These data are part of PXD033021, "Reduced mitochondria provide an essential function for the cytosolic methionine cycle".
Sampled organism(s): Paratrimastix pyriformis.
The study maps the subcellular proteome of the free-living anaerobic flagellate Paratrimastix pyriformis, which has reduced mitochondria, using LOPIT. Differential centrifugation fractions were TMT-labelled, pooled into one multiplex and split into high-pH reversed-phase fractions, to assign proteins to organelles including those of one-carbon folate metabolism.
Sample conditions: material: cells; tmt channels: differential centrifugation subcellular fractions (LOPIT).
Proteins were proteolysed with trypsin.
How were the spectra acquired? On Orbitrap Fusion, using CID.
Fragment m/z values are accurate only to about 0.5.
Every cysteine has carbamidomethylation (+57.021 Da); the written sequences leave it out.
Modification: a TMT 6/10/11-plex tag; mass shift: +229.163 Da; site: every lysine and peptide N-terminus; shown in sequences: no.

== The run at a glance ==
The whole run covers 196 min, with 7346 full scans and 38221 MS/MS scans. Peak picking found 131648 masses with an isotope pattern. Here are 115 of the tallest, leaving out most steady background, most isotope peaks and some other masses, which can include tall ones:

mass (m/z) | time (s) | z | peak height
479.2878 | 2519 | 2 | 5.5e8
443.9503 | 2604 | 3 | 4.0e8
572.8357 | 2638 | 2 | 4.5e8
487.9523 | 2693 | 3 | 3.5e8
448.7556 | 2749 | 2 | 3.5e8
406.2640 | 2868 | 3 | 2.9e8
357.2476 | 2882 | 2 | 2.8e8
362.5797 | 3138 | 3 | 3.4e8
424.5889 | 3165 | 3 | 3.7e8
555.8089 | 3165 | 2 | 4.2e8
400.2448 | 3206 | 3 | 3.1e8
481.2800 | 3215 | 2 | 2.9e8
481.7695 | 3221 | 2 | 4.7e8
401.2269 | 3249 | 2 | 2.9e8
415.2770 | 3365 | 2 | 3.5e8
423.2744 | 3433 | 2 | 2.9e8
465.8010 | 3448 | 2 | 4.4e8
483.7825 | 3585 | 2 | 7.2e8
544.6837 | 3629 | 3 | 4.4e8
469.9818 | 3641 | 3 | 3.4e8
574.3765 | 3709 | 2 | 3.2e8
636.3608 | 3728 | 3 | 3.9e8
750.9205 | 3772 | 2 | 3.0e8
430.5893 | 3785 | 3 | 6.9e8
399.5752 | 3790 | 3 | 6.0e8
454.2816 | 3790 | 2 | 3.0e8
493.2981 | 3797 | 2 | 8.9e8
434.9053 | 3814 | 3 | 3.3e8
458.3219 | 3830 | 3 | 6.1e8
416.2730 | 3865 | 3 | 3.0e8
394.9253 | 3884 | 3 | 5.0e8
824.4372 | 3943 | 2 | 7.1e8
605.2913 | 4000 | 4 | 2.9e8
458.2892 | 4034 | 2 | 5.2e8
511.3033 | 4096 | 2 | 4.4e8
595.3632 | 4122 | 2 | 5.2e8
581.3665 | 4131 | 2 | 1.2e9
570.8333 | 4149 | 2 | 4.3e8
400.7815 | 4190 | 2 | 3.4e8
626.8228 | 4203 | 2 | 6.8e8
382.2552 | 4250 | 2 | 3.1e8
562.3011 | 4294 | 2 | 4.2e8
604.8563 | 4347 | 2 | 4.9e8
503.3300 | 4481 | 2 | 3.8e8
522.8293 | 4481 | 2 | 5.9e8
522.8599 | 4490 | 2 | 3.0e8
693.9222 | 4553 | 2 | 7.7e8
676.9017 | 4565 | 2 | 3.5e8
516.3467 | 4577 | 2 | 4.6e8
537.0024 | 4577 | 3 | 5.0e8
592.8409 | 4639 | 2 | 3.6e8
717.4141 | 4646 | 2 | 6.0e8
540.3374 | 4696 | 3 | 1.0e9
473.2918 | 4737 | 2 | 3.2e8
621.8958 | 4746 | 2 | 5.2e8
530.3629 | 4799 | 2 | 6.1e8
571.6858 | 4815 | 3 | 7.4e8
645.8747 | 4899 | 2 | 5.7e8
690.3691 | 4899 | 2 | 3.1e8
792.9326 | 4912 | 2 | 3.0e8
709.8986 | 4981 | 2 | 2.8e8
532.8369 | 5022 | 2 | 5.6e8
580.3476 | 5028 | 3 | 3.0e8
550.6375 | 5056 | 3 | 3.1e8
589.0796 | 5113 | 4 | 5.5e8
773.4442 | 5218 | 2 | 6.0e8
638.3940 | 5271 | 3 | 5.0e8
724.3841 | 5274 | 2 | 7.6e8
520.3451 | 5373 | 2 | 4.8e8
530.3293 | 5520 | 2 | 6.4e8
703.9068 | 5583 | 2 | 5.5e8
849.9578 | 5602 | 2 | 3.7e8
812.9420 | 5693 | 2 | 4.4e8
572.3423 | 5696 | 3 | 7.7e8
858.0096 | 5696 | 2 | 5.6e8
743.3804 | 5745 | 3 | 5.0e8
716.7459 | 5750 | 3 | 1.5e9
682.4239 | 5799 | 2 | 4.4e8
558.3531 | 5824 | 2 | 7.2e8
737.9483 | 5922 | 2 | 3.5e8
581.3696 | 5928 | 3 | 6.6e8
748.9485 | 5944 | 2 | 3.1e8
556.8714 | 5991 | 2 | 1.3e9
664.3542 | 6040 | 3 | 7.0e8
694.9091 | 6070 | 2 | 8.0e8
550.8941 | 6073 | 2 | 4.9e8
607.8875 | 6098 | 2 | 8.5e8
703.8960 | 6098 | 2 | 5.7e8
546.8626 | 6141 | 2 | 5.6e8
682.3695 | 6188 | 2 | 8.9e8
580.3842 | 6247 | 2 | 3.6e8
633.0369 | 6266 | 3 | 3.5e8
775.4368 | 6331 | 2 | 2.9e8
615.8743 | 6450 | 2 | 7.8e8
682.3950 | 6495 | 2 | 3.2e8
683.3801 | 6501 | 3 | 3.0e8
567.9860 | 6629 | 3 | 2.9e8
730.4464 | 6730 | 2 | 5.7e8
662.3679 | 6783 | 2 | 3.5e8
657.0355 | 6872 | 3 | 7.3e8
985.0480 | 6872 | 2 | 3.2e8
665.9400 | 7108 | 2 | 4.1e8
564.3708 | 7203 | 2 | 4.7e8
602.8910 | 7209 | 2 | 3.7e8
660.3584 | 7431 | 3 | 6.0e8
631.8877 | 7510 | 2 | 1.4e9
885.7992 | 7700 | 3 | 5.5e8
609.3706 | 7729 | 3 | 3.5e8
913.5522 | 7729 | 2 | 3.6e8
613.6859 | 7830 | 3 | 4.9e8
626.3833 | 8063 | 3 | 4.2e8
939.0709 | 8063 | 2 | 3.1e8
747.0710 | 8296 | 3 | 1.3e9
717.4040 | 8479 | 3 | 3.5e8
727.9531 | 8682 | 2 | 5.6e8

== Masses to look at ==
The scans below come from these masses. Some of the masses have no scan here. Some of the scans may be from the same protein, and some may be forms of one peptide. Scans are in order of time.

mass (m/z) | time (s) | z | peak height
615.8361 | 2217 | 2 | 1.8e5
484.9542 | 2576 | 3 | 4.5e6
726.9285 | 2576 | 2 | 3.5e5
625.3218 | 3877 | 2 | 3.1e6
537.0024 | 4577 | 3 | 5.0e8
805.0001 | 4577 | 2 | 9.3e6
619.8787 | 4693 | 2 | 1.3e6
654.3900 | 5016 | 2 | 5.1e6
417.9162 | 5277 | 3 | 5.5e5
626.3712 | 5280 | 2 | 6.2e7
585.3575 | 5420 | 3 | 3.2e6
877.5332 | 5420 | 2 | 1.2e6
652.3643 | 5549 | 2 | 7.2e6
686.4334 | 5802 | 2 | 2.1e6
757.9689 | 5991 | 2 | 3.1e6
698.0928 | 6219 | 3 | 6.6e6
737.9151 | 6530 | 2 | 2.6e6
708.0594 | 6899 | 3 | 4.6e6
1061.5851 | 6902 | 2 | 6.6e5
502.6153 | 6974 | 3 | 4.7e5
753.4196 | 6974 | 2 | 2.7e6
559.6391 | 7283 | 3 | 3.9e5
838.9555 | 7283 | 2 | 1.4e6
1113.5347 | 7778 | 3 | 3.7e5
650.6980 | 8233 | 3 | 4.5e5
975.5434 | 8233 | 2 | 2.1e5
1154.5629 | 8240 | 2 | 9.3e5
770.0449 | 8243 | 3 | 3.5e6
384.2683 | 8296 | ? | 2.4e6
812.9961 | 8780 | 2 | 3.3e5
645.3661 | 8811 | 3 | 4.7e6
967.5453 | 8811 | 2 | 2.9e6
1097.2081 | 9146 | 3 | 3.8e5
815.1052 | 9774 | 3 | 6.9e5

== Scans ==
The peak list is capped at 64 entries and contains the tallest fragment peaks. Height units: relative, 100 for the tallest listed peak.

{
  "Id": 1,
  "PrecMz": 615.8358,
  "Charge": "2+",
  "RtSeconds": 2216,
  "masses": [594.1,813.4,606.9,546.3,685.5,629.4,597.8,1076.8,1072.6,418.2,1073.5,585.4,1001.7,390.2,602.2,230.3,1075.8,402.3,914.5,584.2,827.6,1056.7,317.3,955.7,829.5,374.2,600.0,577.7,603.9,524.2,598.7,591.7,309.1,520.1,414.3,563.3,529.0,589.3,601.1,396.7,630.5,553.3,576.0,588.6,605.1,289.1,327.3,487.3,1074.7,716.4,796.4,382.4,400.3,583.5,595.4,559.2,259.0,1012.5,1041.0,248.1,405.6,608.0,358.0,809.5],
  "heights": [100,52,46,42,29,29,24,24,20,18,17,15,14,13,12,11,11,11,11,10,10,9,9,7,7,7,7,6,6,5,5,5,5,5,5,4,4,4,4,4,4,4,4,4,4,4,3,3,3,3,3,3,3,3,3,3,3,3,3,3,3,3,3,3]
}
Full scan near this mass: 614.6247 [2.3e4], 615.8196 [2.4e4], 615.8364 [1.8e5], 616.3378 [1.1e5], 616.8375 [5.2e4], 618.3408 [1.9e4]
Possible peptides:
1. STPNPTQTR | 99%
Source protein: BIVM-ERCC5 protein (PAPYR_143, A0ABQ8UUZ5)
Fragment assignments: [(813.4, "y7+"), (606.9, "precursor-H2O++"), (629.4, "b4+"), (418.2, "b2+"), (585.4, "y5-NH3+"), (390.2, "a2+"), (602.2, "y5+"), (914.5, "y8+"), (584.2, "y5-H2O+"), (827.6, "b6+"), (1056.7, "b8+"), (317.3, "b1+"), (955.7, "b7+"), (630.5, "b4+ iso1"), (289.1, "a1+"), (716.4, "y6+"), (796.4, "y7-NH3+"), (400.3, "b2-H2O+"), (809.5, "b6-H2O+")]

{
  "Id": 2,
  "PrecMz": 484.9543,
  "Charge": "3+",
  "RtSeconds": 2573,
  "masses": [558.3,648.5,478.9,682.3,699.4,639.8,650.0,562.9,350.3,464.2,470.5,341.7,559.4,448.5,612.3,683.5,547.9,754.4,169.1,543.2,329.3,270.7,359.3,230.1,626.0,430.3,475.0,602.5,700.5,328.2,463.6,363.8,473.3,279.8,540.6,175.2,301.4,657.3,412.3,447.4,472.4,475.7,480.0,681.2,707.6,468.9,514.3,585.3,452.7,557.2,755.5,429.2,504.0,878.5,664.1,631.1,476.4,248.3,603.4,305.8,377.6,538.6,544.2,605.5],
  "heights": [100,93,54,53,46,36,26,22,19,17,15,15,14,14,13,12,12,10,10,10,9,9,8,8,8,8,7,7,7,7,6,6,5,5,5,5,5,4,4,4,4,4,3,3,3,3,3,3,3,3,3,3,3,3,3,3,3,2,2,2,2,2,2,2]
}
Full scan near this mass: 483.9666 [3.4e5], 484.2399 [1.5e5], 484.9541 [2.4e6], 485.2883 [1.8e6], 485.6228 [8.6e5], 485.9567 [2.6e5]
Possible peptides:
1. VTQPVPSRPSR | 99%
Source protein: Cation-chloride cotransporter (PAPYR_11835, A0ABQ8U6Q1)
Fragment assignments: [(558.3, "b3+"), (478.9, "precursor-H2O+++"), (682.3, "y6-NH3+"), (699.4, "y6+"), (639.8, "b10++"), (562.9, "y10++"), (350.3, "y6++"), (559.4, "b3+ iso1"), (448.5, "y8++"), (547.9, "b8++"), (754.4, "b5+"), (329.3, "b1+"), (359.3, "y3+"), (430.3, "b2+"), (700.5, "y6+ iso1"), (175.2, "y1+"), (412.3, "b2-H2O+"), (755.5, "b5+ iso1")]

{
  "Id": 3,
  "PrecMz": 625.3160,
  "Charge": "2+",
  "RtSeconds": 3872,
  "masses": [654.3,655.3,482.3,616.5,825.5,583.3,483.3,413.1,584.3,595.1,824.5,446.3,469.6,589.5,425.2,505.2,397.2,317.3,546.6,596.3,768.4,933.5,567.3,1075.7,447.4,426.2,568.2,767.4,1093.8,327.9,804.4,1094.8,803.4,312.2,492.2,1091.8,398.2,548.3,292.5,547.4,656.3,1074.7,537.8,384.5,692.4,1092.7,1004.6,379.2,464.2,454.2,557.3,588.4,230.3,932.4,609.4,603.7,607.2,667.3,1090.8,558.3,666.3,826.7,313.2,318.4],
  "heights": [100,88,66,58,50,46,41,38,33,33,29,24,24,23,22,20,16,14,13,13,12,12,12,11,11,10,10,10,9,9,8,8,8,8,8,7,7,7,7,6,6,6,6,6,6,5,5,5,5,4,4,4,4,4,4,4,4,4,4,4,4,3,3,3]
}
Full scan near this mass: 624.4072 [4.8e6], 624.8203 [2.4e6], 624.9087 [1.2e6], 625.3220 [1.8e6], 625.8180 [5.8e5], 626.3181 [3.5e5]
Possible peptides: none found

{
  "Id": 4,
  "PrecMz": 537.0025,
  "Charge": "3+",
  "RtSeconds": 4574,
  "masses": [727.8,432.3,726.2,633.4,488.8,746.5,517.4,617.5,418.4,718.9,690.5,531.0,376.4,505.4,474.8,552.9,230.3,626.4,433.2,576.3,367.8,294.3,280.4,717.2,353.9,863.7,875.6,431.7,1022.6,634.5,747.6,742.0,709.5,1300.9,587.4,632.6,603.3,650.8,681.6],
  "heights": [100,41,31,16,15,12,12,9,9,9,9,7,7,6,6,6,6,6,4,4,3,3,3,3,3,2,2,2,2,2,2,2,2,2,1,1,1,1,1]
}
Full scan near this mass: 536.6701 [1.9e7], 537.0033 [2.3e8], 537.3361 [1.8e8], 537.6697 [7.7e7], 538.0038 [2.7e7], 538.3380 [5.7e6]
Possible peptides:
1. KFELGAEK | 99%
Source protein: Ribosomal protein L36A (PAPYR_417, A0ABQ8UYG6)
Fragment assignments: [(432.3, "b3++"), (633.4, "y4+"), (488.8, "b4++"), (746.5, "y5+"), (517.4, "b5++"), (617.5, "b7++"), (531.0, "precursor-H2O+++"), (376.4, "y1+"), (505.4, "y2+"), (552.9, "b6++"), (576.3, "y3+"), (367.8, "b2++"), (294.3, "b1++"), (863.7, "b3+"), (875.6, "y6+"), (1022.6, "y7+"), (634.5, "y4+ iso1"), (747.6, "y5+ iso1"), (587.4, "b1+")]

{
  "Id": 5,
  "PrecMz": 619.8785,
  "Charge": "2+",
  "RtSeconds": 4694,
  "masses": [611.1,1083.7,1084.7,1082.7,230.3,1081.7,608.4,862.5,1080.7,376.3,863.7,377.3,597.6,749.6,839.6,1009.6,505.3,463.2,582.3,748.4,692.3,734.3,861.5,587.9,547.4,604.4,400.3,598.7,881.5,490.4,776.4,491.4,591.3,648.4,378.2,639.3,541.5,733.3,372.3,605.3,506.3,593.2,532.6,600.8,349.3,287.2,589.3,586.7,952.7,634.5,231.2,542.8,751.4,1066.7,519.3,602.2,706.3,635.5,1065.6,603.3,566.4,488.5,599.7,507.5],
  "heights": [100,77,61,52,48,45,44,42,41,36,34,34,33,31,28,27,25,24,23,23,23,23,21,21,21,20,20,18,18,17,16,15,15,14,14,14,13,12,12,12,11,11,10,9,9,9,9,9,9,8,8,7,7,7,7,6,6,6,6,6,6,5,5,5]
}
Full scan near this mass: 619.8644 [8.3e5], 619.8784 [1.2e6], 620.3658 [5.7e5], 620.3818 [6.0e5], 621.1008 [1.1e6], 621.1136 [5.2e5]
Possible peptides:
1. GLFTQSK | 99%
Source protein: Notchless protein (PAPYR_284, A0ABQ8UX47)
Fragment assignments: [(611.1, "precursor-H2O++"), (376.3, "y1+"), (839.6, "y5+"), (463.2, "y2+"), (692.3, "y4+"), (547.4, "b3+"), (400.3, "b2+"), (776.4, "b5+"), (591.3, "y3+"), (648.4, "b4+"), (372.3, "a2+"), (287.2, "b1+"), (952.7, "y6+"), (519.3, "a3+")]

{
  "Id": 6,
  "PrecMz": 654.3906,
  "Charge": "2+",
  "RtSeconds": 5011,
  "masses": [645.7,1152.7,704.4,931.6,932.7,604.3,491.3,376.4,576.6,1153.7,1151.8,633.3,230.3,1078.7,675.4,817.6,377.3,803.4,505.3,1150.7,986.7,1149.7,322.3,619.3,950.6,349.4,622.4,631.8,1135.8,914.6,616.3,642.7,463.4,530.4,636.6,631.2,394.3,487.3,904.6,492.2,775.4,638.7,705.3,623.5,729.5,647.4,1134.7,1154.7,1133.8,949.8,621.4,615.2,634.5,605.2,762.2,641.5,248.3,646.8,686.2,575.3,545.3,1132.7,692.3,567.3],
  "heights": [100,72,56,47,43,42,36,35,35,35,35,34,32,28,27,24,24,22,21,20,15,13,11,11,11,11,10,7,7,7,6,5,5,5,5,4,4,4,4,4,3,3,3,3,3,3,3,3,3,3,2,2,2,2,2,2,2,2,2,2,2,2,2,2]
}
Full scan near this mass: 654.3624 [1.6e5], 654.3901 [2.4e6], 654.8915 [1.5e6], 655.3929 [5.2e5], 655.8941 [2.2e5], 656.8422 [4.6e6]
Possible peptides:
1. FNLAQEK | 99%
Source protein: COP9 signalosome complex subunit 6 (PAPYR_9904, A0ABQ8U741)
Fragment assignments: [(645.7, "precursor-H2O++"), (704.4, "y4+"), (931.6, "y6+"), (604.3, "b3+"), (491.3, "b2+"), (376.4, "y1+"), (633.3, "y3+"), (675.4, "b4+"), (817.6, "y5+"), (803.4, "b5+"), (505.3, "y2+"), (349.4, "a1+"), (463.4, "a2+"), (487.3, "y2-H2O+"), (904.6, "a6+"), (492.2, "b2+ iso1"), (705.3, "y4+ iso1"), (647.4, "a4+"), (634.5, "y3+ iso1"), (605.2, "b3+ iso1")]

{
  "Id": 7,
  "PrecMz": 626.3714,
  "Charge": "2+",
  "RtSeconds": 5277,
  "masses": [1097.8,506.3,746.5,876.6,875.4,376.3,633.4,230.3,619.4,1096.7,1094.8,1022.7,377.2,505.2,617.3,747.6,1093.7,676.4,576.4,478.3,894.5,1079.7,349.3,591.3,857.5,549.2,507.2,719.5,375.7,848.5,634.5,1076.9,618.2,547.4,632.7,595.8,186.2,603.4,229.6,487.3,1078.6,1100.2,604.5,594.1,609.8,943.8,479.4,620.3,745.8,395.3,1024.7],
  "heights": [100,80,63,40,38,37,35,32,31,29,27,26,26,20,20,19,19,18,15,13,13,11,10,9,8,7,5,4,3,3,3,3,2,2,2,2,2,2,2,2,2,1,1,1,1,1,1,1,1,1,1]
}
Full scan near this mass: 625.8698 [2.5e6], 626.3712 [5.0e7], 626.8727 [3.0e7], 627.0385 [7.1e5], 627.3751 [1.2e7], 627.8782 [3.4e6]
Against scan 4, the neutral mass is about 357.26 Da lighter. Shared peaks include that scan's y1+, y2+, y3+, y4+, y5+ and y6+. Moved by the same mass: that scan's b3+ to 506.3 (b2+ here).
Possible peptides:
1. FELGAEK | 99%
Source protein: Ribosomal protein L36A (PAPYR_417, A0ABQ8UYG6)
Fragment assignments: [(506.3, "b2+"), (746.5, "y5+"), (876.6, "b6+"), (875.4, "y6+"), (376.3, "y1+"), (633.4, "y4+"), (619.4, "b3+"), (377.2, "b1+"), (505.2, "y2+"), (617.3, "precursor-H2O++"), (747.6, "y5+ iso1"), (676.4, "b4+"), (576.4, "y3+"), (478.3, "a2+"), (349.3, "a1+"), (591.3, "a3+"), (857.5, "y6-H2O+"), (507.2, "b2+ iso1"), (719.5, "a5+"), (848.5, "a6+"), (634.5, "y4+ iso1"), (620.3, "b3+ iso1")]

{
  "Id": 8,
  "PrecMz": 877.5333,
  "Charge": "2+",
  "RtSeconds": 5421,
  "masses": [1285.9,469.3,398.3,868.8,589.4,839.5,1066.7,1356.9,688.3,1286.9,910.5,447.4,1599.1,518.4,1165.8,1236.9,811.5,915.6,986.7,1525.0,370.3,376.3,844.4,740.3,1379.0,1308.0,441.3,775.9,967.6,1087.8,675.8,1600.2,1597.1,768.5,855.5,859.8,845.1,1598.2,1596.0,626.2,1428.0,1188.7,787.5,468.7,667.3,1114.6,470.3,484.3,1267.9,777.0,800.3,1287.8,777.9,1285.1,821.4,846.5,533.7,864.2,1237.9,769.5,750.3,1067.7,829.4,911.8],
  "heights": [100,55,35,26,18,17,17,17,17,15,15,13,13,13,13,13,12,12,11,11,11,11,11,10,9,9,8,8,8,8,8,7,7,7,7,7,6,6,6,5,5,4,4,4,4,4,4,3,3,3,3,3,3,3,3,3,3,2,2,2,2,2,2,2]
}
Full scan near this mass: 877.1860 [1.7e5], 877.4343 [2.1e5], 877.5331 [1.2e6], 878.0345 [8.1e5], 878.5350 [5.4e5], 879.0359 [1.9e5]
Possible peptides:
1. PAAPTTAAGVVAAAK | 99%
Source protein: COP9 signalosome complex subunit 1 (PAPYR_806, A0ABQ8UWF7)
Fragment assignments: [(1285.9, "y12+"), (469.3, "b3+"), (398.3, "b2+"), (868.8, "precursor-H2O++"), (589.4, "y4+"), (839.5, "b7+"), (1066.7, "b10+"), (1356.9, "y13+"), (688.3, "y5+"), (1286.9, "y12+ iso1"), (910.5, "b8+"), (447.4, "y2+"), (518.4, "y3+"), (1165.8, "b11+"), (1236.9, "b12+"), (811.5, "a7+"), (915.6, "y8+"), (986.7, "y9+"), (370.3, "a2+"), (376.3, "y1+"), (844.4, "y7+"), (740.3, "a6+"), (1379.0, "b14+"), (1308.0, "b13+"), (441.3, "a3+"), (967.6, "b9+"), (1087.8, "y10+"), (768.5, "b6+"), (1428.0, "y14+"), (1188.7, "y11+"), (787.5, "y6+"), (667.3, "b5+"), (470.3, "b3+ iso1"), (1267.9, "y12-H2O+"), (821.4, "b7-H2O+"), (1237.9, "b12+ iso1"), (750.3, "b6-H2O+"), (1067.7, "b10+ iso1")]

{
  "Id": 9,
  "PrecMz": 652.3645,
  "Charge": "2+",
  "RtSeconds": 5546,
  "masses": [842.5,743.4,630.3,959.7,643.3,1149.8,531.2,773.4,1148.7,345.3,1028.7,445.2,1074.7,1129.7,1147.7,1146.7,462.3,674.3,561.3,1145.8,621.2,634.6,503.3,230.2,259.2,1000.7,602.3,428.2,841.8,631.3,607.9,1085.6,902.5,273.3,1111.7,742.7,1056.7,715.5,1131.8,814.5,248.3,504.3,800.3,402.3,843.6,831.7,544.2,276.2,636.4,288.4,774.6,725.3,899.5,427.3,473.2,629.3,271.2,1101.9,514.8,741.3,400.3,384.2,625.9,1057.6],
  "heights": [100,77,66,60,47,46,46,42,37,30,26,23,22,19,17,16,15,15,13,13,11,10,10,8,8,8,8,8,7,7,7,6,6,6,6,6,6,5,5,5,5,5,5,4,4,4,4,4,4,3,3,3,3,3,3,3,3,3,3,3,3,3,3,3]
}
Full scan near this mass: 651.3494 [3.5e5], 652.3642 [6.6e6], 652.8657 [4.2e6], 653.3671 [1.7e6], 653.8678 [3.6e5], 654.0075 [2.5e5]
Possible peptides:
1. DGEVIVWTR | 99%
Source protein: Notchless protein (PAPYR_284, A0ABQ8UX47)
Fragment assignments: [(842.5, "b6+"), (743.4, "b5+"), (630.3, "b4+"), (959.7, "y8+"), (643.3, "precursor-H2O++"), (531.2, "b3+"), (773.4, "y6+"), (345.3, "b1+"), (1028.7, "b7+"), (445.2, "y3-NH3+"), (1129.7, "b8+"), (462.3, "y3+"), (674.3, "y5+"), (561.3, "y4+"), (503.3, "a3+"), (259.2, "y2-NH3+"), (1000.7, "a7+"), (602.3, "a4+"), (631.3, "b4+ iso1"), (902.5, "y7+"), (1111.7, "b8-H2O+"), (715.5, "a5+"), (814.5, "a6+"), (402.3, "b2+"), (843.6, "b6+ iso1"), (544.2, "y4-NH3+"), (276.2, "y2+"), (774.6, "y6+ iso1"), (384.2, "b2-H2O+")]

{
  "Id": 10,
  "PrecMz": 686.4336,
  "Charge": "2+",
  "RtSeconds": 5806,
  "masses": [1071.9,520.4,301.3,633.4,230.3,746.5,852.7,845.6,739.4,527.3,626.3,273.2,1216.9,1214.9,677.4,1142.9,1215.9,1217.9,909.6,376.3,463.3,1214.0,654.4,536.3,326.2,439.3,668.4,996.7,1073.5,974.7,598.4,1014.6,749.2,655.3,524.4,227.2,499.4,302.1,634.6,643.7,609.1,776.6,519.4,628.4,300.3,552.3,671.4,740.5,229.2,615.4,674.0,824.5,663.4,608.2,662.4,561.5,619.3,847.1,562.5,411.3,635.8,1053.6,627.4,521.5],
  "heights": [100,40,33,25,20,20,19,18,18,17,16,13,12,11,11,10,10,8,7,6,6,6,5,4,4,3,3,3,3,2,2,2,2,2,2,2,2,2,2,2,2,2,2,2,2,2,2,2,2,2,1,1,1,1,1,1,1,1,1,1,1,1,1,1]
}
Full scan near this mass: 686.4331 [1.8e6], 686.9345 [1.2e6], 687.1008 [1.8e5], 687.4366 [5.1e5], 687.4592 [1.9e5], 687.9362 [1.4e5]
Possible peptides:
1. APEVLLGSK | 99%
Source protein: cyclin-dependent kinase (PAPYR_7368, A0ABQ8UHM5)
Fragment assignments: [(1071.9, "y8+"), (520.4, "y3+"), (301.3, "b1+"), (633.4, "y4+"), (746.5, "y5+"), (852.7, "b6+"), (845.6, "y6+"), (739.4, "b5+"), (527.3, "b3+"), (626.3, "b4+"), (273.2, "a1+"), (677.4, "precursor-H2O++"), (909.6, "b7+"), (376.3, "y1+"), (463.3, "y2+"), (536.3, "y8++"), (996.7, "b8+"), (974.7, "y7+"), (598.4, "a4+"), (499.4, "a3+"), (740.5, "b5+ iso1"), (627.4, "b4+ iso1"), (521.5, "y3+ iso1")]

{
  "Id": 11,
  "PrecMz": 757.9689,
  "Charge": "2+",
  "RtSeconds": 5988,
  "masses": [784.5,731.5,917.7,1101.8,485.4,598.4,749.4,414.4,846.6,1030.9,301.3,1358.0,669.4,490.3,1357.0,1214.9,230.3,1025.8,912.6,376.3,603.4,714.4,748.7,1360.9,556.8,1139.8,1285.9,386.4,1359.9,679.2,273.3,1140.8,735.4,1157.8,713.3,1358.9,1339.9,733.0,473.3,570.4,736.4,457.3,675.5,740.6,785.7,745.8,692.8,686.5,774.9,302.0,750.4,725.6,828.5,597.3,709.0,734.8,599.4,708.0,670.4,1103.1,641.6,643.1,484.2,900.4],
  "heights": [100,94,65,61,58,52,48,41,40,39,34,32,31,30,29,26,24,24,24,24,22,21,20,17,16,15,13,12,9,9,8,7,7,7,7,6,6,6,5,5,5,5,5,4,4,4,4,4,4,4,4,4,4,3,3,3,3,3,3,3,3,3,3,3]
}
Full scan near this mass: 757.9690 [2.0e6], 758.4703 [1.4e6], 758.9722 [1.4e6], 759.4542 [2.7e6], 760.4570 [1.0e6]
Possible peptides:
1. ALGQLEAINK | 70%
2. none of these | 30%
Source protein: Formate/nitrite family transporter (PAPYR_7781, A0ABQ8UC40), if the peptide is right
Fragment assignments: [(1101.8, "y8+"), (749.4, "precursor-H2O++"), (414.4, "b2+"), (301.3, "b1+"), (490.3, "y2+"), (1214.9, "y9+"), (1025.8, "b8+"), (912.6, "b7+"), (376.3, "y1+"), (603.4, "y3+"), (1139.8, "b9+"), (386.4, "a2+"), (273.3, "a1+"), (1140.8, "b9+ iso1"), (473.3, "y2-NH3+")]

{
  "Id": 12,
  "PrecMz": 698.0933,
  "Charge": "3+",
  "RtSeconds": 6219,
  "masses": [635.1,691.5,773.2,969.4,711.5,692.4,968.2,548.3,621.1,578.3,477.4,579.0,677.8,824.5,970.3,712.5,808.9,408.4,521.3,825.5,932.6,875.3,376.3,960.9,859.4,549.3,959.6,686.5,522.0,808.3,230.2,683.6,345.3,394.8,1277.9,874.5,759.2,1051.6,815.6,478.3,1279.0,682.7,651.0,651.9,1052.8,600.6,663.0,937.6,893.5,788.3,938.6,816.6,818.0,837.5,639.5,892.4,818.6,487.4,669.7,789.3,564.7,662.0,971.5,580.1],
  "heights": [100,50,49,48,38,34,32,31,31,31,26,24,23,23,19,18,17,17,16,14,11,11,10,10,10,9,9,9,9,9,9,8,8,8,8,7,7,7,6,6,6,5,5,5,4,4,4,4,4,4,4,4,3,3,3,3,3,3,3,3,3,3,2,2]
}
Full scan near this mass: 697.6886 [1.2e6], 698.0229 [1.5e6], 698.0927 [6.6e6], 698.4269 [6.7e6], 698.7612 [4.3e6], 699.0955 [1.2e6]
Possible peptides:
1. DLKPENILYATK | 99%
Source protein: Serine/threonine-protein kinase Chk2 (PAPYR_4297, A0ABQ8UQF8)
Fragment assignments: [(635.1, "b7++"), (691.5, "b8++"), (773.2, "b9++"), (711.5, "y4+"), (548.3, "y3+"), (578.3, "b6++"), (477.4, "y2+"), (824.5, "y5+"), (712.5, "y4+ iso1"), (808.9, "b10++ or y10-H2O++"), (408.4, "b3++"), (521.3, "b5++"), (825.5, "y5+ iso1"), (376.3, "y1+"), (859.4, "b11++"), (549.3, "y3+ iso1"), (345.3, "b1+"), (1277.9, "y9+"), (874.5, "y11++"), (1051.6, "y7+"), (815.6, "b3+"), (478.3, "y2+ iso1"), (1279.0, "y9+ iso1"), (1052.8, "y7+ iso1"), (937.6, "y6+"), (816.6, "b3+ iso1"), (818.0, "y10++"), (639.5, "y9++")]

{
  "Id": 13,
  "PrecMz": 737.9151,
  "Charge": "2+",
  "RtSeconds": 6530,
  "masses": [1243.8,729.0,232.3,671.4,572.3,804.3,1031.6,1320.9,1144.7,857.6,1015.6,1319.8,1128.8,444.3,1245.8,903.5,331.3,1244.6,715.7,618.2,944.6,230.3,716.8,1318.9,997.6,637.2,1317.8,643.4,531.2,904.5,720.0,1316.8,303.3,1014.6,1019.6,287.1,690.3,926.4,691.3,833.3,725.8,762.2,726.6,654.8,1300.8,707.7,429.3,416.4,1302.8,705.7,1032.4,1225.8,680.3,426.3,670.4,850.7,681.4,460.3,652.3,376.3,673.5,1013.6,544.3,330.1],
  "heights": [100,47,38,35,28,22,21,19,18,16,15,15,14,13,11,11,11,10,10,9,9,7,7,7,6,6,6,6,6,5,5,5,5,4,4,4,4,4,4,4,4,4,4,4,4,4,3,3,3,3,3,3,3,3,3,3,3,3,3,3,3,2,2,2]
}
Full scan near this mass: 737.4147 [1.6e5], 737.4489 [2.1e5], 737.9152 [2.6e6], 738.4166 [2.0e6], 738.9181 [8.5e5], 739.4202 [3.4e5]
Possible peptides:
1. TIQVWSAIDGR | 99%
Source protein: Notchless protein (PAPYR_284, A0ABQ8UX47)
Fragment assignments: [(1243.8, "b9+"), (729.0, "precursor-H2O++"), (232.3, "y2+"), (671.4, "b4+"), (572.3, "b3+"), (804.3, "y7+"), (1031.6, "y9+"), (1144.7, "y10+"), (857.6, "b5+"), (1015.6, "b7+"), (1128.8, "b8+"), (444.3, "b2+"), (903.5, "y8+"), (331.3, "b1+"), (618.2, "y6+"), (944.6, "b6+"), (997.6, "b7-H2O+"), (531.2, "y5+"), (904.5, "y8+ iso1"), (303.3, "a1+"), (1014.6, "y9-NH3+"), (1300.8, "b10+"), (416.4, "a2+"), (1225.8, "b9-H2O+"), (426.3, "b2-H2O+"), (460.3, "y4+"), (1013.6, "y9-H2O+")]

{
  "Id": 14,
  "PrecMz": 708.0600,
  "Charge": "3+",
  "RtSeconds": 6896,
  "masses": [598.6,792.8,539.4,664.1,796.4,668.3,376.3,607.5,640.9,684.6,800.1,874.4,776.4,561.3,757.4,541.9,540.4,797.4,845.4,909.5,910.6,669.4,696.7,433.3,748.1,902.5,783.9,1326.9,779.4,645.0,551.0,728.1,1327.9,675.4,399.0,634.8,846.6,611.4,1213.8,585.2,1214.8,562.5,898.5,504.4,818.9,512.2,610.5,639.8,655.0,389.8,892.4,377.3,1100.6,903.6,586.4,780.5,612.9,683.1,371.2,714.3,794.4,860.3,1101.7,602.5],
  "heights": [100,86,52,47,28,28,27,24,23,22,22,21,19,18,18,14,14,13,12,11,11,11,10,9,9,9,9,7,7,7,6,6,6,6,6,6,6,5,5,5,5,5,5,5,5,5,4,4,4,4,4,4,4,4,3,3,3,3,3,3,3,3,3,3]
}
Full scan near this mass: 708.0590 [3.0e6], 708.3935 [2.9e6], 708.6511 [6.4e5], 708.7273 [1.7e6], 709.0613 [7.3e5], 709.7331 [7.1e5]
Possible peptides:
1. QVEQMGPTLLQEYK | 99%
Source protein: Phosphomannomutase (PAPYR_774, A0ABQ8UYW3)
Fragment assignments: [(598.6, "b9-H2O++"), (792.8, "b12++"), (539.4, "y2+"), (664.1, "b10++"), (796.4, "y4+"), (668.3, "y3+"), (376.3, "y1+"), (607.5, "b9++"), (541.9, "b8-H2O++"), (540.4, "y2+ iso1"), (797.4, "y4+ iso1"), (845.4, "b5+"), (909.5, "y5+"), (669.4, "y3+ iso1"), (902.5, "b6+"), (783.9, "b12-H2O++ or b12-NH3++"), (779.4, "y4-NH3+"), (551.0, "b8++"), (728.1, "b11++"), (846.6, "b5+ iso1"), (377.3, "y1+ iso1"), (1100.6, "b8+"), (903.6, "b6+ iso1"), (780.5, "y4-NH3+ iso1"), (714.3, "b4+"), (1101.7, "b8+ iso1")]

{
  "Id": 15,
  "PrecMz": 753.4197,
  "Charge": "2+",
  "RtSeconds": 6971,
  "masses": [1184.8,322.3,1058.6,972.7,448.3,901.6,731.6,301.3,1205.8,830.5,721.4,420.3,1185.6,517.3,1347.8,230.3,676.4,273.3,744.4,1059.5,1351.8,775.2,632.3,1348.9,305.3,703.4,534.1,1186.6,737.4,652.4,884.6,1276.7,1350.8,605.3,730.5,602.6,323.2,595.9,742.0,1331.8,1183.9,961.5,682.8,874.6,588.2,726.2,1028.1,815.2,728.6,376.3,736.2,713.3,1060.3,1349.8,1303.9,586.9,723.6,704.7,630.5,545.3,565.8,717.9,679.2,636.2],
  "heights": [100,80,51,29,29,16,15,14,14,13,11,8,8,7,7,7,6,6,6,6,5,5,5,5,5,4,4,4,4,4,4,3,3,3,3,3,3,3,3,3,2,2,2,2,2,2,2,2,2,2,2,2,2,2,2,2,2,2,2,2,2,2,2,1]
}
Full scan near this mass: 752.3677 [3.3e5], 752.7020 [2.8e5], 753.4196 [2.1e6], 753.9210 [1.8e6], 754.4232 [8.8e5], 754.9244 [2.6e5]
Possible peptides:
1. AFPSVVAAPDFR | 99%
Source protein: Cation-chloride cotransporter (PAPYR_11835, A0ABQ8U6Q1)
Fragment assignments: [(1184.8, "b10+"), (322.3, "y2+"), (1058.6, "y10+"), (972.7, "b8+"), (448.3, "b2+"), (901.6, "b7+"), (731.6, "b5+"), (301.3, "b1+"), (1205.8, "y11+"), (830.5, "b6+"), (420.3, "a2+"), (1185.6, "b10+ iso1"), (676.4, "y6+"), (273.3, "a1+"), (744.4, "precursor-H2O++"), (1059.5, "y10+ iso1"), (632.3, "b4+"), (305.3, "y2-NH3+"), (884.6, "b7-NH3+"), (605.3, "y5+"), (1331.8, "b11+"), (961.5, "y9+"), (874.6, "y8+")]

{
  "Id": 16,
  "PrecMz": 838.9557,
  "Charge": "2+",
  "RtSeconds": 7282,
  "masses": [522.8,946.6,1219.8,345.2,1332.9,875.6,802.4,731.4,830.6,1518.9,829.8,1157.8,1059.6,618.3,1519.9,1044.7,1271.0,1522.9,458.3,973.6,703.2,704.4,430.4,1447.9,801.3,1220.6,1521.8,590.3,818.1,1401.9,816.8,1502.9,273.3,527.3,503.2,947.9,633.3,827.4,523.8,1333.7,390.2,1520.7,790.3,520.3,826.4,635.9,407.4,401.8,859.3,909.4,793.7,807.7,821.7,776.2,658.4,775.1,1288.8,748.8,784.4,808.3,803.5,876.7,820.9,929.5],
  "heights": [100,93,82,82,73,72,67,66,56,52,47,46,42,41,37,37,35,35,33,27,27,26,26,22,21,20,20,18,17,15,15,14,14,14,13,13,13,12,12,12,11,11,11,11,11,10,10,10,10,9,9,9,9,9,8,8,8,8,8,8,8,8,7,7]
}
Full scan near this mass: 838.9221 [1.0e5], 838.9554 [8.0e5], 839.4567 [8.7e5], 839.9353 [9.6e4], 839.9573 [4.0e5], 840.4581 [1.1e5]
Possible peptides:
1. DICLAGNALLMTR | 99%
Source protein: Cation-chloride cotransporter (PAPYR_11835, A0ABQ8U6Q1)
Fragment assignments: [(946.6, "y9+"), (1219.8, "y11+"), (345.2, "b1+"), (1332.9, "y12+"), (875.6, "y8+"), (802.4, "b5+"), (731.4, "b4+"), (829.8, "precursor-H2O++"), (1157.8, "b9+"), (1059.6, "y10+"), (618.3, "b3+"), (1044.7, "b8+"), (1271.0, "b10+"), (458.3, "b2+"), (973.6, "b7+"), (430.4, "a2+"), (1220.6, "y11+ iso1"), (590.3, "a3+"), (1401.9, "b11+"), (1502.9, "b12+"), (503.2, "y4-NH3+"), (633.3, "y5+"), (390.2, "y3-NH3+"), (520.3, "y4+"), (407.4, "y3+"), (859.3, "b6+"), (784.4, "b5-H2O+"), (803.5, "b5+ iso1"), (876.7, "y8+ iso1"), (929.5, "y9-NH3+")]

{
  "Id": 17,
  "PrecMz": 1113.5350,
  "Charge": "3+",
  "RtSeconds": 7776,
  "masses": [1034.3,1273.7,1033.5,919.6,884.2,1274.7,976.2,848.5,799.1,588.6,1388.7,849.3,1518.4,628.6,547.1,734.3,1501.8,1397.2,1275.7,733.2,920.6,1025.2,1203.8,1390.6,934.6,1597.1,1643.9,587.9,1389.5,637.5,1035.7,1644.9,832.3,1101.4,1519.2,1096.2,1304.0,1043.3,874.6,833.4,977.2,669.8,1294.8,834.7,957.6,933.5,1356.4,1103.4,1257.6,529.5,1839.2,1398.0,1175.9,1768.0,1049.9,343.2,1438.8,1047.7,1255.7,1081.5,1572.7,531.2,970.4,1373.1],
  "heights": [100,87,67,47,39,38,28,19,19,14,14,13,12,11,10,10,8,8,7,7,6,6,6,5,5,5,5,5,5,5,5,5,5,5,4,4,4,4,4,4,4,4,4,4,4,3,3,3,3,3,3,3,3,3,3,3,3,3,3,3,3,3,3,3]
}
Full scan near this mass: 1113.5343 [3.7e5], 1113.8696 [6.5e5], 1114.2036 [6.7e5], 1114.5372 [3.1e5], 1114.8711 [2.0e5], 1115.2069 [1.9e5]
Possible peptides: no reliable match

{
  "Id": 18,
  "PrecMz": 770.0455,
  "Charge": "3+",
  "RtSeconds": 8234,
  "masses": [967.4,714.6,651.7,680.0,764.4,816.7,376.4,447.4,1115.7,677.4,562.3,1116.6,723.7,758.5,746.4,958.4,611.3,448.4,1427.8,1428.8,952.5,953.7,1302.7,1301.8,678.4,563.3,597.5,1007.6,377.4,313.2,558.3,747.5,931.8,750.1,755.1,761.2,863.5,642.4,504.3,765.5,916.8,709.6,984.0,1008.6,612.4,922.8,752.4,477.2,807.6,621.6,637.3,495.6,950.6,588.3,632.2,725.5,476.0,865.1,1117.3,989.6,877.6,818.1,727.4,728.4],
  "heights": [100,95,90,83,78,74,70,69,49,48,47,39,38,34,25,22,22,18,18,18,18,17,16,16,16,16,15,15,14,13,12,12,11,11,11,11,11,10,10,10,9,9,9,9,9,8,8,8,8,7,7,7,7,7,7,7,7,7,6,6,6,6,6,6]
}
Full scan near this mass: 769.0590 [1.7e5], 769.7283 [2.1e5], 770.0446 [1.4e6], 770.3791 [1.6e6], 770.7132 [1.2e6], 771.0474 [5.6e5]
Possible peptides:
1. FSFPDEYWGSVSDDAK | 99%
Source protein: Serine/threonine-protein kinase Chk2 (PAPYR_4297, A0ABQ8UQF8)
Fragment assignments: [(714.6, "b10-H2O++"), (651.7, "b8++"), (680.0, "b9++"), (816.7, "b12++"), (376.4, "y1+"), (447.4, "y2+"), (1115.7, "b7+"), (677.4, "y4+"), (562.3, "y3+"), (1116.6, "b7+ iso1"), (723.7, "b10++"), (746.4, "y5-H2O+"), (611.3, "b3+"), (448.4, "y2+ iso1"), (952.5, "b6+"), (1302.7, "b8+ iso1"), (1301.8, "b8+"), (678.4, "y4+ iso1"), (563.3, "y3+ iso1"), (597.5, "y9++"), (1007.6, "y8+"), (747.5, "y5-H2O+ iso1"), (931.8, "b14++"), (863.5, "y6+"), (642.4, "b8-H2O++"), (504.3, "y8++"), (1008.6, "y8+ iso1"), (612.4, "b3+ iso1"), (922.8, "y14++ or b14-H2O++"), (807.6, "b12-H2O++"), (950.6, "y7+"), (588.3, "y9-H2O++"), (476.0, "y7++"), (865.1, "b13-H2O++"), (989.6, "y8-H2O+")]

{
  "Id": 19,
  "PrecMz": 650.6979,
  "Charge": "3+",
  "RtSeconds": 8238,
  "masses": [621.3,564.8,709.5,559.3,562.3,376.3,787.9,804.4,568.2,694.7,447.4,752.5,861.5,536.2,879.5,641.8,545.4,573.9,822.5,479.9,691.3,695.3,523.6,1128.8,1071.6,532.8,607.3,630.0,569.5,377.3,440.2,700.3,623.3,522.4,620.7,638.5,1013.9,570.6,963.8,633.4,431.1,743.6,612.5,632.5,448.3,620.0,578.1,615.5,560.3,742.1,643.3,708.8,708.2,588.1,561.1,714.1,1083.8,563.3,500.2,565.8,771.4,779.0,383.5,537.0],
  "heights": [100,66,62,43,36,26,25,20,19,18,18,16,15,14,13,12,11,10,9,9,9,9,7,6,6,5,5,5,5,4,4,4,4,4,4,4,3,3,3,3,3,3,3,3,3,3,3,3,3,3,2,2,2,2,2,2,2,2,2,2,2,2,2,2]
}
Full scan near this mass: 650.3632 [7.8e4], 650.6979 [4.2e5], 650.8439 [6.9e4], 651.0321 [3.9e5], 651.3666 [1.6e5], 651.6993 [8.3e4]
Possible peptides:
1. M[Oxidation]AGDALGPLGIFDAK | 99%
Source protein: COP9 signalosome complex subunit 1 (PAPYR_806, A0ABQ8UWF7)
Fragment assignments: [(621.3, "b11++"), (564.8, "b10++"), (709.5, "y4+"), (562.3, "y3+"), (376.3, "y1+"), (787.9, "b14++ or y14++"), (804.4, "b6+"), (694.7, "b12++"), (447.4, "y2+"), (861.5, "b7+"), (879.5, "y6+"), (545.4, "y8++ or y3-NH3+"), (573.9, "y9++"), (822.5, "y5+"), (479.9, "b8++"), (691.3, "b5+"), (1071.6, "b9+"), (563.3, "y3+ iso1")]

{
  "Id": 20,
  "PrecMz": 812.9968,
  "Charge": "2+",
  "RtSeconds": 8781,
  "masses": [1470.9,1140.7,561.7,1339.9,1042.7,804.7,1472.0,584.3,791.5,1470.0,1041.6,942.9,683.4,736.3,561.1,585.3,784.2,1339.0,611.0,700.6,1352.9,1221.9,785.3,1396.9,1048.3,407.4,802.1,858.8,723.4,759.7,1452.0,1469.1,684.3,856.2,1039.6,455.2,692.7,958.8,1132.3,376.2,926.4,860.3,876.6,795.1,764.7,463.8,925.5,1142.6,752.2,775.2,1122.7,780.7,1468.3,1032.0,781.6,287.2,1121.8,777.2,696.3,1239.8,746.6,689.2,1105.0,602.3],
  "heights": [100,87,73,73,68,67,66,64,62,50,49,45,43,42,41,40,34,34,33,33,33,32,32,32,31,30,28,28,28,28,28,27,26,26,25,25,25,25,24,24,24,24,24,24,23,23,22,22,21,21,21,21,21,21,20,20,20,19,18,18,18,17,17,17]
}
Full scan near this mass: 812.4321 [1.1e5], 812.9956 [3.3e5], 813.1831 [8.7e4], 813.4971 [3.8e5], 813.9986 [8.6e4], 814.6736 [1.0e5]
Possible peptides:
1. GPAEVELLTVLVR | 99%
Source protein: Flavin reductase like domain-containing protein (PAPYR_941, A0ABQ8UT73)
Fragment assignments: [(584.3, "b4+"), (1041.6, "y9+"), (942.9, "y8+"), (683.4, "b5+"), (1339.0, "y12+"), (700.6, "y6+"), (407.4, "y7++"), (455.2, "b3+"), (925.5, "b7+"), (287.2, "b1+"), (1121.8, "b9-H2O+")]

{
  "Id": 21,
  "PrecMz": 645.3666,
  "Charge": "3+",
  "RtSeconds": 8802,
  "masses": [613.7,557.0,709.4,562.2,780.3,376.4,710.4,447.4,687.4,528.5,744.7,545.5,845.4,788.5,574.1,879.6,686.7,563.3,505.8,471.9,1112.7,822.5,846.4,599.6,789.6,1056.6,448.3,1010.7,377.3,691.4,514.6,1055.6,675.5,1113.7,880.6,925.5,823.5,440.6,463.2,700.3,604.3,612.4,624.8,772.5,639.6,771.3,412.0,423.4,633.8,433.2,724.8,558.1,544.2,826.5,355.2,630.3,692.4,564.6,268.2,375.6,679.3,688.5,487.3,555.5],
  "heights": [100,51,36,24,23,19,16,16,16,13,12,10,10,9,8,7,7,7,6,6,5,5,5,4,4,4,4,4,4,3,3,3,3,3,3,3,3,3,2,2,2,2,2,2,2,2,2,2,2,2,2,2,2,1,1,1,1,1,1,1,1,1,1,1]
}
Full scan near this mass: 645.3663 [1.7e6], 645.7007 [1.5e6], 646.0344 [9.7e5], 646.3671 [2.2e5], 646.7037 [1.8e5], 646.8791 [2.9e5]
Against scan 19, the neutral mass is about 15.99 Da lighter. Recurring here: scan 19's y1+, y2+, y3+, y4+, y5+, y6+ and y9++. Shifted by that mass, divided by the ion's charge: scan 19's b5+ to 675.5, b6+ to 788.5, b7+ to 845.4, b8++ to 471.9, b9+ to 1055.6.
Possible peptides:
1. MAGDALGPLGIFDAK | 99%
Source protein: COP9 signalosome complex subunit 1 (PAPYR_806, A0ABQ8UWF7)
Fragment assignments: [(613.7, "b11++"), (557.0, "b10++"), (709.4, "y4+"), (562.2, "y3+"), (780.3, "b14++"), (376.4, "y1+"), (710.4, "y4+ iso1"), (447.4, "y2+"), (687.4, "b12++"), (528.5, "b9++"), (744.7, "b13++"), (545.5, "y8++"), (845.4, "b7+"), (788.5, "b6+"), (574.1, "y9++"), (879.6, "y6+"), (563.3, "y3+ iso1"), (471.9, "b8++"), (1112.7, "b10+"), (822.5, "y5+"), (846.4, "b7+ iso1"), (789.6, "b6+ iso1"), (448.3, "y2+ iso1"), (377.3, "y1+ iso1"), (691.4, "y4-H2O+"), (1055.6, "b9+"), (675.5, "b5+"), (1113.7, "b10+ iso1"), (880.6, "y6+ iso1"), (823.5, "y5+ iso1"), (604.3, "b4+"), (692.4, "y4-H2O+ iso1")]

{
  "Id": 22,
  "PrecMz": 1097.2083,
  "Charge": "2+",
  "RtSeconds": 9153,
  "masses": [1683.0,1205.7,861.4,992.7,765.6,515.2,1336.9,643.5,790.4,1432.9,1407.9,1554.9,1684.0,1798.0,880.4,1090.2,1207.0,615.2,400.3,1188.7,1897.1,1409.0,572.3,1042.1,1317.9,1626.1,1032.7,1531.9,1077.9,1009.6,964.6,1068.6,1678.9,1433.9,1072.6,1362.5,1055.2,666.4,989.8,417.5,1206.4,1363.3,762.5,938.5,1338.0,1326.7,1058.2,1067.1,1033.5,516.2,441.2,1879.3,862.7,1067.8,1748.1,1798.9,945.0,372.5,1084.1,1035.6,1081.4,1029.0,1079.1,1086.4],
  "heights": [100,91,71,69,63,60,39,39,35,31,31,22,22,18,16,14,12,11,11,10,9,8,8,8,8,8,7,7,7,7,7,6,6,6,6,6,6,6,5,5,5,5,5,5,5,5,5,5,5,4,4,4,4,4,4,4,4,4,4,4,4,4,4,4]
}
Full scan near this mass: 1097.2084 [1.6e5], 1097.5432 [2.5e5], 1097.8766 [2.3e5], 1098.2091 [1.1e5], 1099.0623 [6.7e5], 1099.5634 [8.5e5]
Possible peptides: unidentified

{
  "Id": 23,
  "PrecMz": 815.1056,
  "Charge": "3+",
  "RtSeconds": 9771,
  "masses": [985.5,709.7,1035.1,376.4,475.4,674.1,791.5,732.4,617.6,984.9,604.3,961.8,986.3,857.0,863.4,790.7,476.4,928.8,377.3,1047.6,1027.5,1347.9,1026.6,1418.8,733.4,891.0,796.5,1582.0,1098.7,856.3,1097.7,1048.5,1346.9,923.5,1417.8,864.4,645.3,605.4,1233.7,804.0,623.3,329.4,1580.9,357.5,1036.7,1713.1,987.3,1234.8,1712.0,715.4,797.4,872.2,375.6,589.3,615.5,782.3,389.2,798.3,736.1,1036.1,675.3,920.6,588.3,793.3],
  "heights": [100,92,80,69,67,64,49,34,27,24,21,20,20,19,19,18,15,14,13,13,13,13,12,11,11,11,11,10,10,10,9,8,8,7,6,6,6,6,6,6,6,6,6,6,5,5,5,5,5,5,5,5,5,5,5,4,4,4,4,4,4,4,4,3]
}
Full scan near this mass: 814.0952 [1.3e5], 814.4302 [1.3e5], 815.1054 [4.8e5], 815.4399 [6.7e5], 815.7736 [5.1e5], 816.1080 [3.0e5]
Possible peptides:
1. VPYTEIDWIAYMQEVK | 99%
Source protein: dolichyl-P-Man:Man5GlcNAc2-PP-dolichol alpha-1,3-mannosyltransferase (PAPYR_257, A0ABQ8UV98)
Fragment assignments: [(709.7, "b10++"), (376.4, "y1+"), (475.4, "y2+"), (674.1, "b9++"), (732.4, "y4+"), (617.6, "b8++"), (984.9, "b14++"), (604.3, "y3+"), (863.4, "y5+"), (790.7, "b11++"), (476.4, "y2+ iso1"), (377.3, "y1+ iso1"), (1047.6, "b7+"), (1026.6, "y6+"), (733.4, "y4+ iso1"), (856.3, "b12++"), (1097.7, "y7+"), (1048.5, "b7+ iso1"), (1417.8, "b10+"), (864.4, "y5+ iso1"), (605.4, "y3+ iso1"), (1233.7, "b8+"), (804.0, "y11-H2O++"), (329.4, "b1+"), (1580.9, "b11+"), (1713.1, "b12+ iso1"), (1234.8, "b8+ iso1"), (1712.0, "b12+"), (715.4, "y4-NH3+"), (589.3, "b3+"), (920.6, "b13++")]

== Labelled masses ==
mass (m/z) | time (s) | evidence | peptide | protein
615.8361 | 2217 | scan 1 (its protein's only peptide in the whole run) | STPNPTQTR | BIVM-ERCC5 protein (A0ABQ8UUZ5) (rests on one peptide)
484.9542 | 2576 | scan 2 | VTQPVPSRPSR | Cation-chloride cotransporter (A0ABQ8U6Q1)
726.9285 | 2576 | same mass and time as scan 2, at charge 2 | VTQPVPSRPSR | Cation-chloride cotransporter (A0ABQ8U6Q1)
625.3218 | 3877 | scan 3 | no label | -
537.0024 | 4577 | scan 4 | KFELGAEK | Ribosomal protein L36A (A0ABQ8UYG6)
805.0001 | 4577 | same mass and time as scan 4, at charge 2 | KFELGAEK | Ribosomal protein L36A (A0ABQ8UYG6)
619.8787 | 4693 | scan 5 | GLFTQSK | Notchless protein (A0ABQ8UX47)
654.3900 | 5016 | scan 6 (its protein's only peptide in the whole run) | FNLAQEK | COP9 signalosome complex subunit 6 (A0ABQ8U741) (rests on one peptide)
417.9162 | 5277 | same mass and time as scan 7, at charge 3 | FELGAEK | Ribosomal protein L36A (A0ABQ8UYG6)
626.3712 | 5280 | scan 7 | FELGAEK | Ribosomal protein L36A (A0ABQ8UYG6)
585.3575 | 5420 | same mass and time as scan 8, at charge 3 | PAAPTTAAGVVAAAK | COP9 signalosome complex subunit 1 (A0ABQ8UWF7)
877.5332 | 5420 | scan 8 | PAAPTTAAGVVAAAK | COP9 signalosome complex subunit 1 (A0ABQ8UWF7)
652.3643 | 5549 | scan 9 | DGEVIVWTR | Notchless protein (A0ABQ8UX47)
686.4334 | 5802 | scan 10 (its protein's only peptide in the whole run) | APEVLLGSK | cyclin-dependent kinase (A0ABQ8UHM5) (rests on one peptide)
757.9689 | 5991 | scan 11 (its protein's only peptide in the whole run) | ALGQLEAINK (uncertain) | Formate/nitrite family transporter (A0ABQ8UC40), if the peptide is right (rests on one peptide)
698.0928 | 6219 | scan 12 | DLKPENILYATK | Serine/threonine-protein kinase Chk2 (A0ABQ8UQF8)
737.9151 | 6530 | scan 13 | TIQVWSAIDGR | Notchless protein (A0ABQ8UX47)
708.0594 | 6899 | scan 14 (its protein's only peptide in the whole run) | QVEQMGPTLLQEYK | Phosphomannomutase (A0ABQ8UYW3) (rests on one peptide)
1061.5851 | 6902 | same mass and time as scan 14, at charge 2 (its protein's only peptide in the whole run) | QVEQMGPTLLQEYK | Phosphomannomutase (A0ABQ8UYW3) (rests on one peptide)
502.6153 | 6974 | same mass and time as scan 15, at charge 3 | AFPSVVAAPDFR | Cation-chloride cotransporter (A0ABQ8U6Q1)
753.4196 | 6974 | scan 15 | AFPSVVAAPDFR | Cation-chloride cotransporter (A0ABQ8U6Q1)
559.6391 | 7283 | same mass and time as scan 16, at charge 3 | DICLAGNALLMTR | Cation-chloride cotransporter (A0ABQ8U6Q1)
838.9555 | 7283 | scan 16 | DICLAGNALLMTR | Cation-chloride cotransporter (A0ABQ8U6Q1)
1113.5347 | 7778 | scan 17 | no label | -
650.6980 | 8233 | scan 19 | M[Oxidation]AGDALGPLGIFDAK | COP9 signalosome complex subunit 1 (A0ABQ8UWF7)
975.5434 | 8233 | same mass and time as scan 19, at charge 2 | M[Oxidation]AGDALGPLGIFDAK | COP9 signalosome complex subunit 1 (A0ABQ8UWF7)
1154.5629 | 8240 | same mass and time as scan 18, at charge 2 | FSFPDEYWGSVSDDAK | Serine/threonine-protein kinase Chk2 (A0ABQ8UQF8)
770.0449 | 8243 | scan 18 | FSFPDEYWGSVSDDAK | Serine/threonine-protein kinase Chk2 (A0ABQ8UQF8)
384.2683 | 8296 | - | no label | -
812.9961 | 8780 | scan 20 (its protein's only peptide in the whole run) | GPAEVELLTVLVR | Flavin reductase like domain-containing protein (A0ABQ8UT73) (rests on one peptide)
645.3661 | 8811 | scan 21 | MAGDALGPLGIFDAK | COP9 signalosome complex subunit 1 (A0ABQ8UWF7)
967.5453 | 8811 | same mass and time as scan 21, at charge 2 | MAGDALGPLGIFDAK | COP9 signalosome complex subunit 1 (A0ABQ8UWF7)
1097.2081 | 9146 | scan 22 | no label | -
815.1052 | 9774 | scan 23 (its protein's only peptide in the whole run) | VPYTEIDWIAYMQEVK | dolichyl-P-Man:Man5GlcNAc2-PP-dolichol alpha-1,3-mannosyltransferase (A0ABQ8UV98) (rests on one peptide)

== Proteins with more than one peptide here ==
- Scans 2, 15 and 16: 3 peptides of Cation-chloride cotransporter (PAPYR_11835, A0ABQ8U6Q1). These scans cover residues 705-716, 867-877 and 889-901 of its 1168 residues.
- Scans 4 and 7: 2 peptides of Ribosomal protein L36A (PAPYR_417, A0ABQ8UYG6). These scans cover residues 209-216 of its 227 residues.
- Scans 5, 9 and 13: 3 peptides of Notchless protein (PAPYR_284, A0ABQ8UX47). These scans cover residues 185-193, 277-287 and 817-823 of its 1087 residues.
- Scans 8, 19 and 21: 2 peptides of COP9 signalosome complex subunit 1 (PAPYR_806, A0ABQ8UWF7). These scans cover residues 5-19 and 101-115 of its 373 residues.
- Scans 12 and 18: 2 peptides of Serine/threonine-protein kinase Chk2 (PAPYR_4297, A0ABQ8UQF8). These scans cover residues 284-295 and 379-394 of its 821 residues.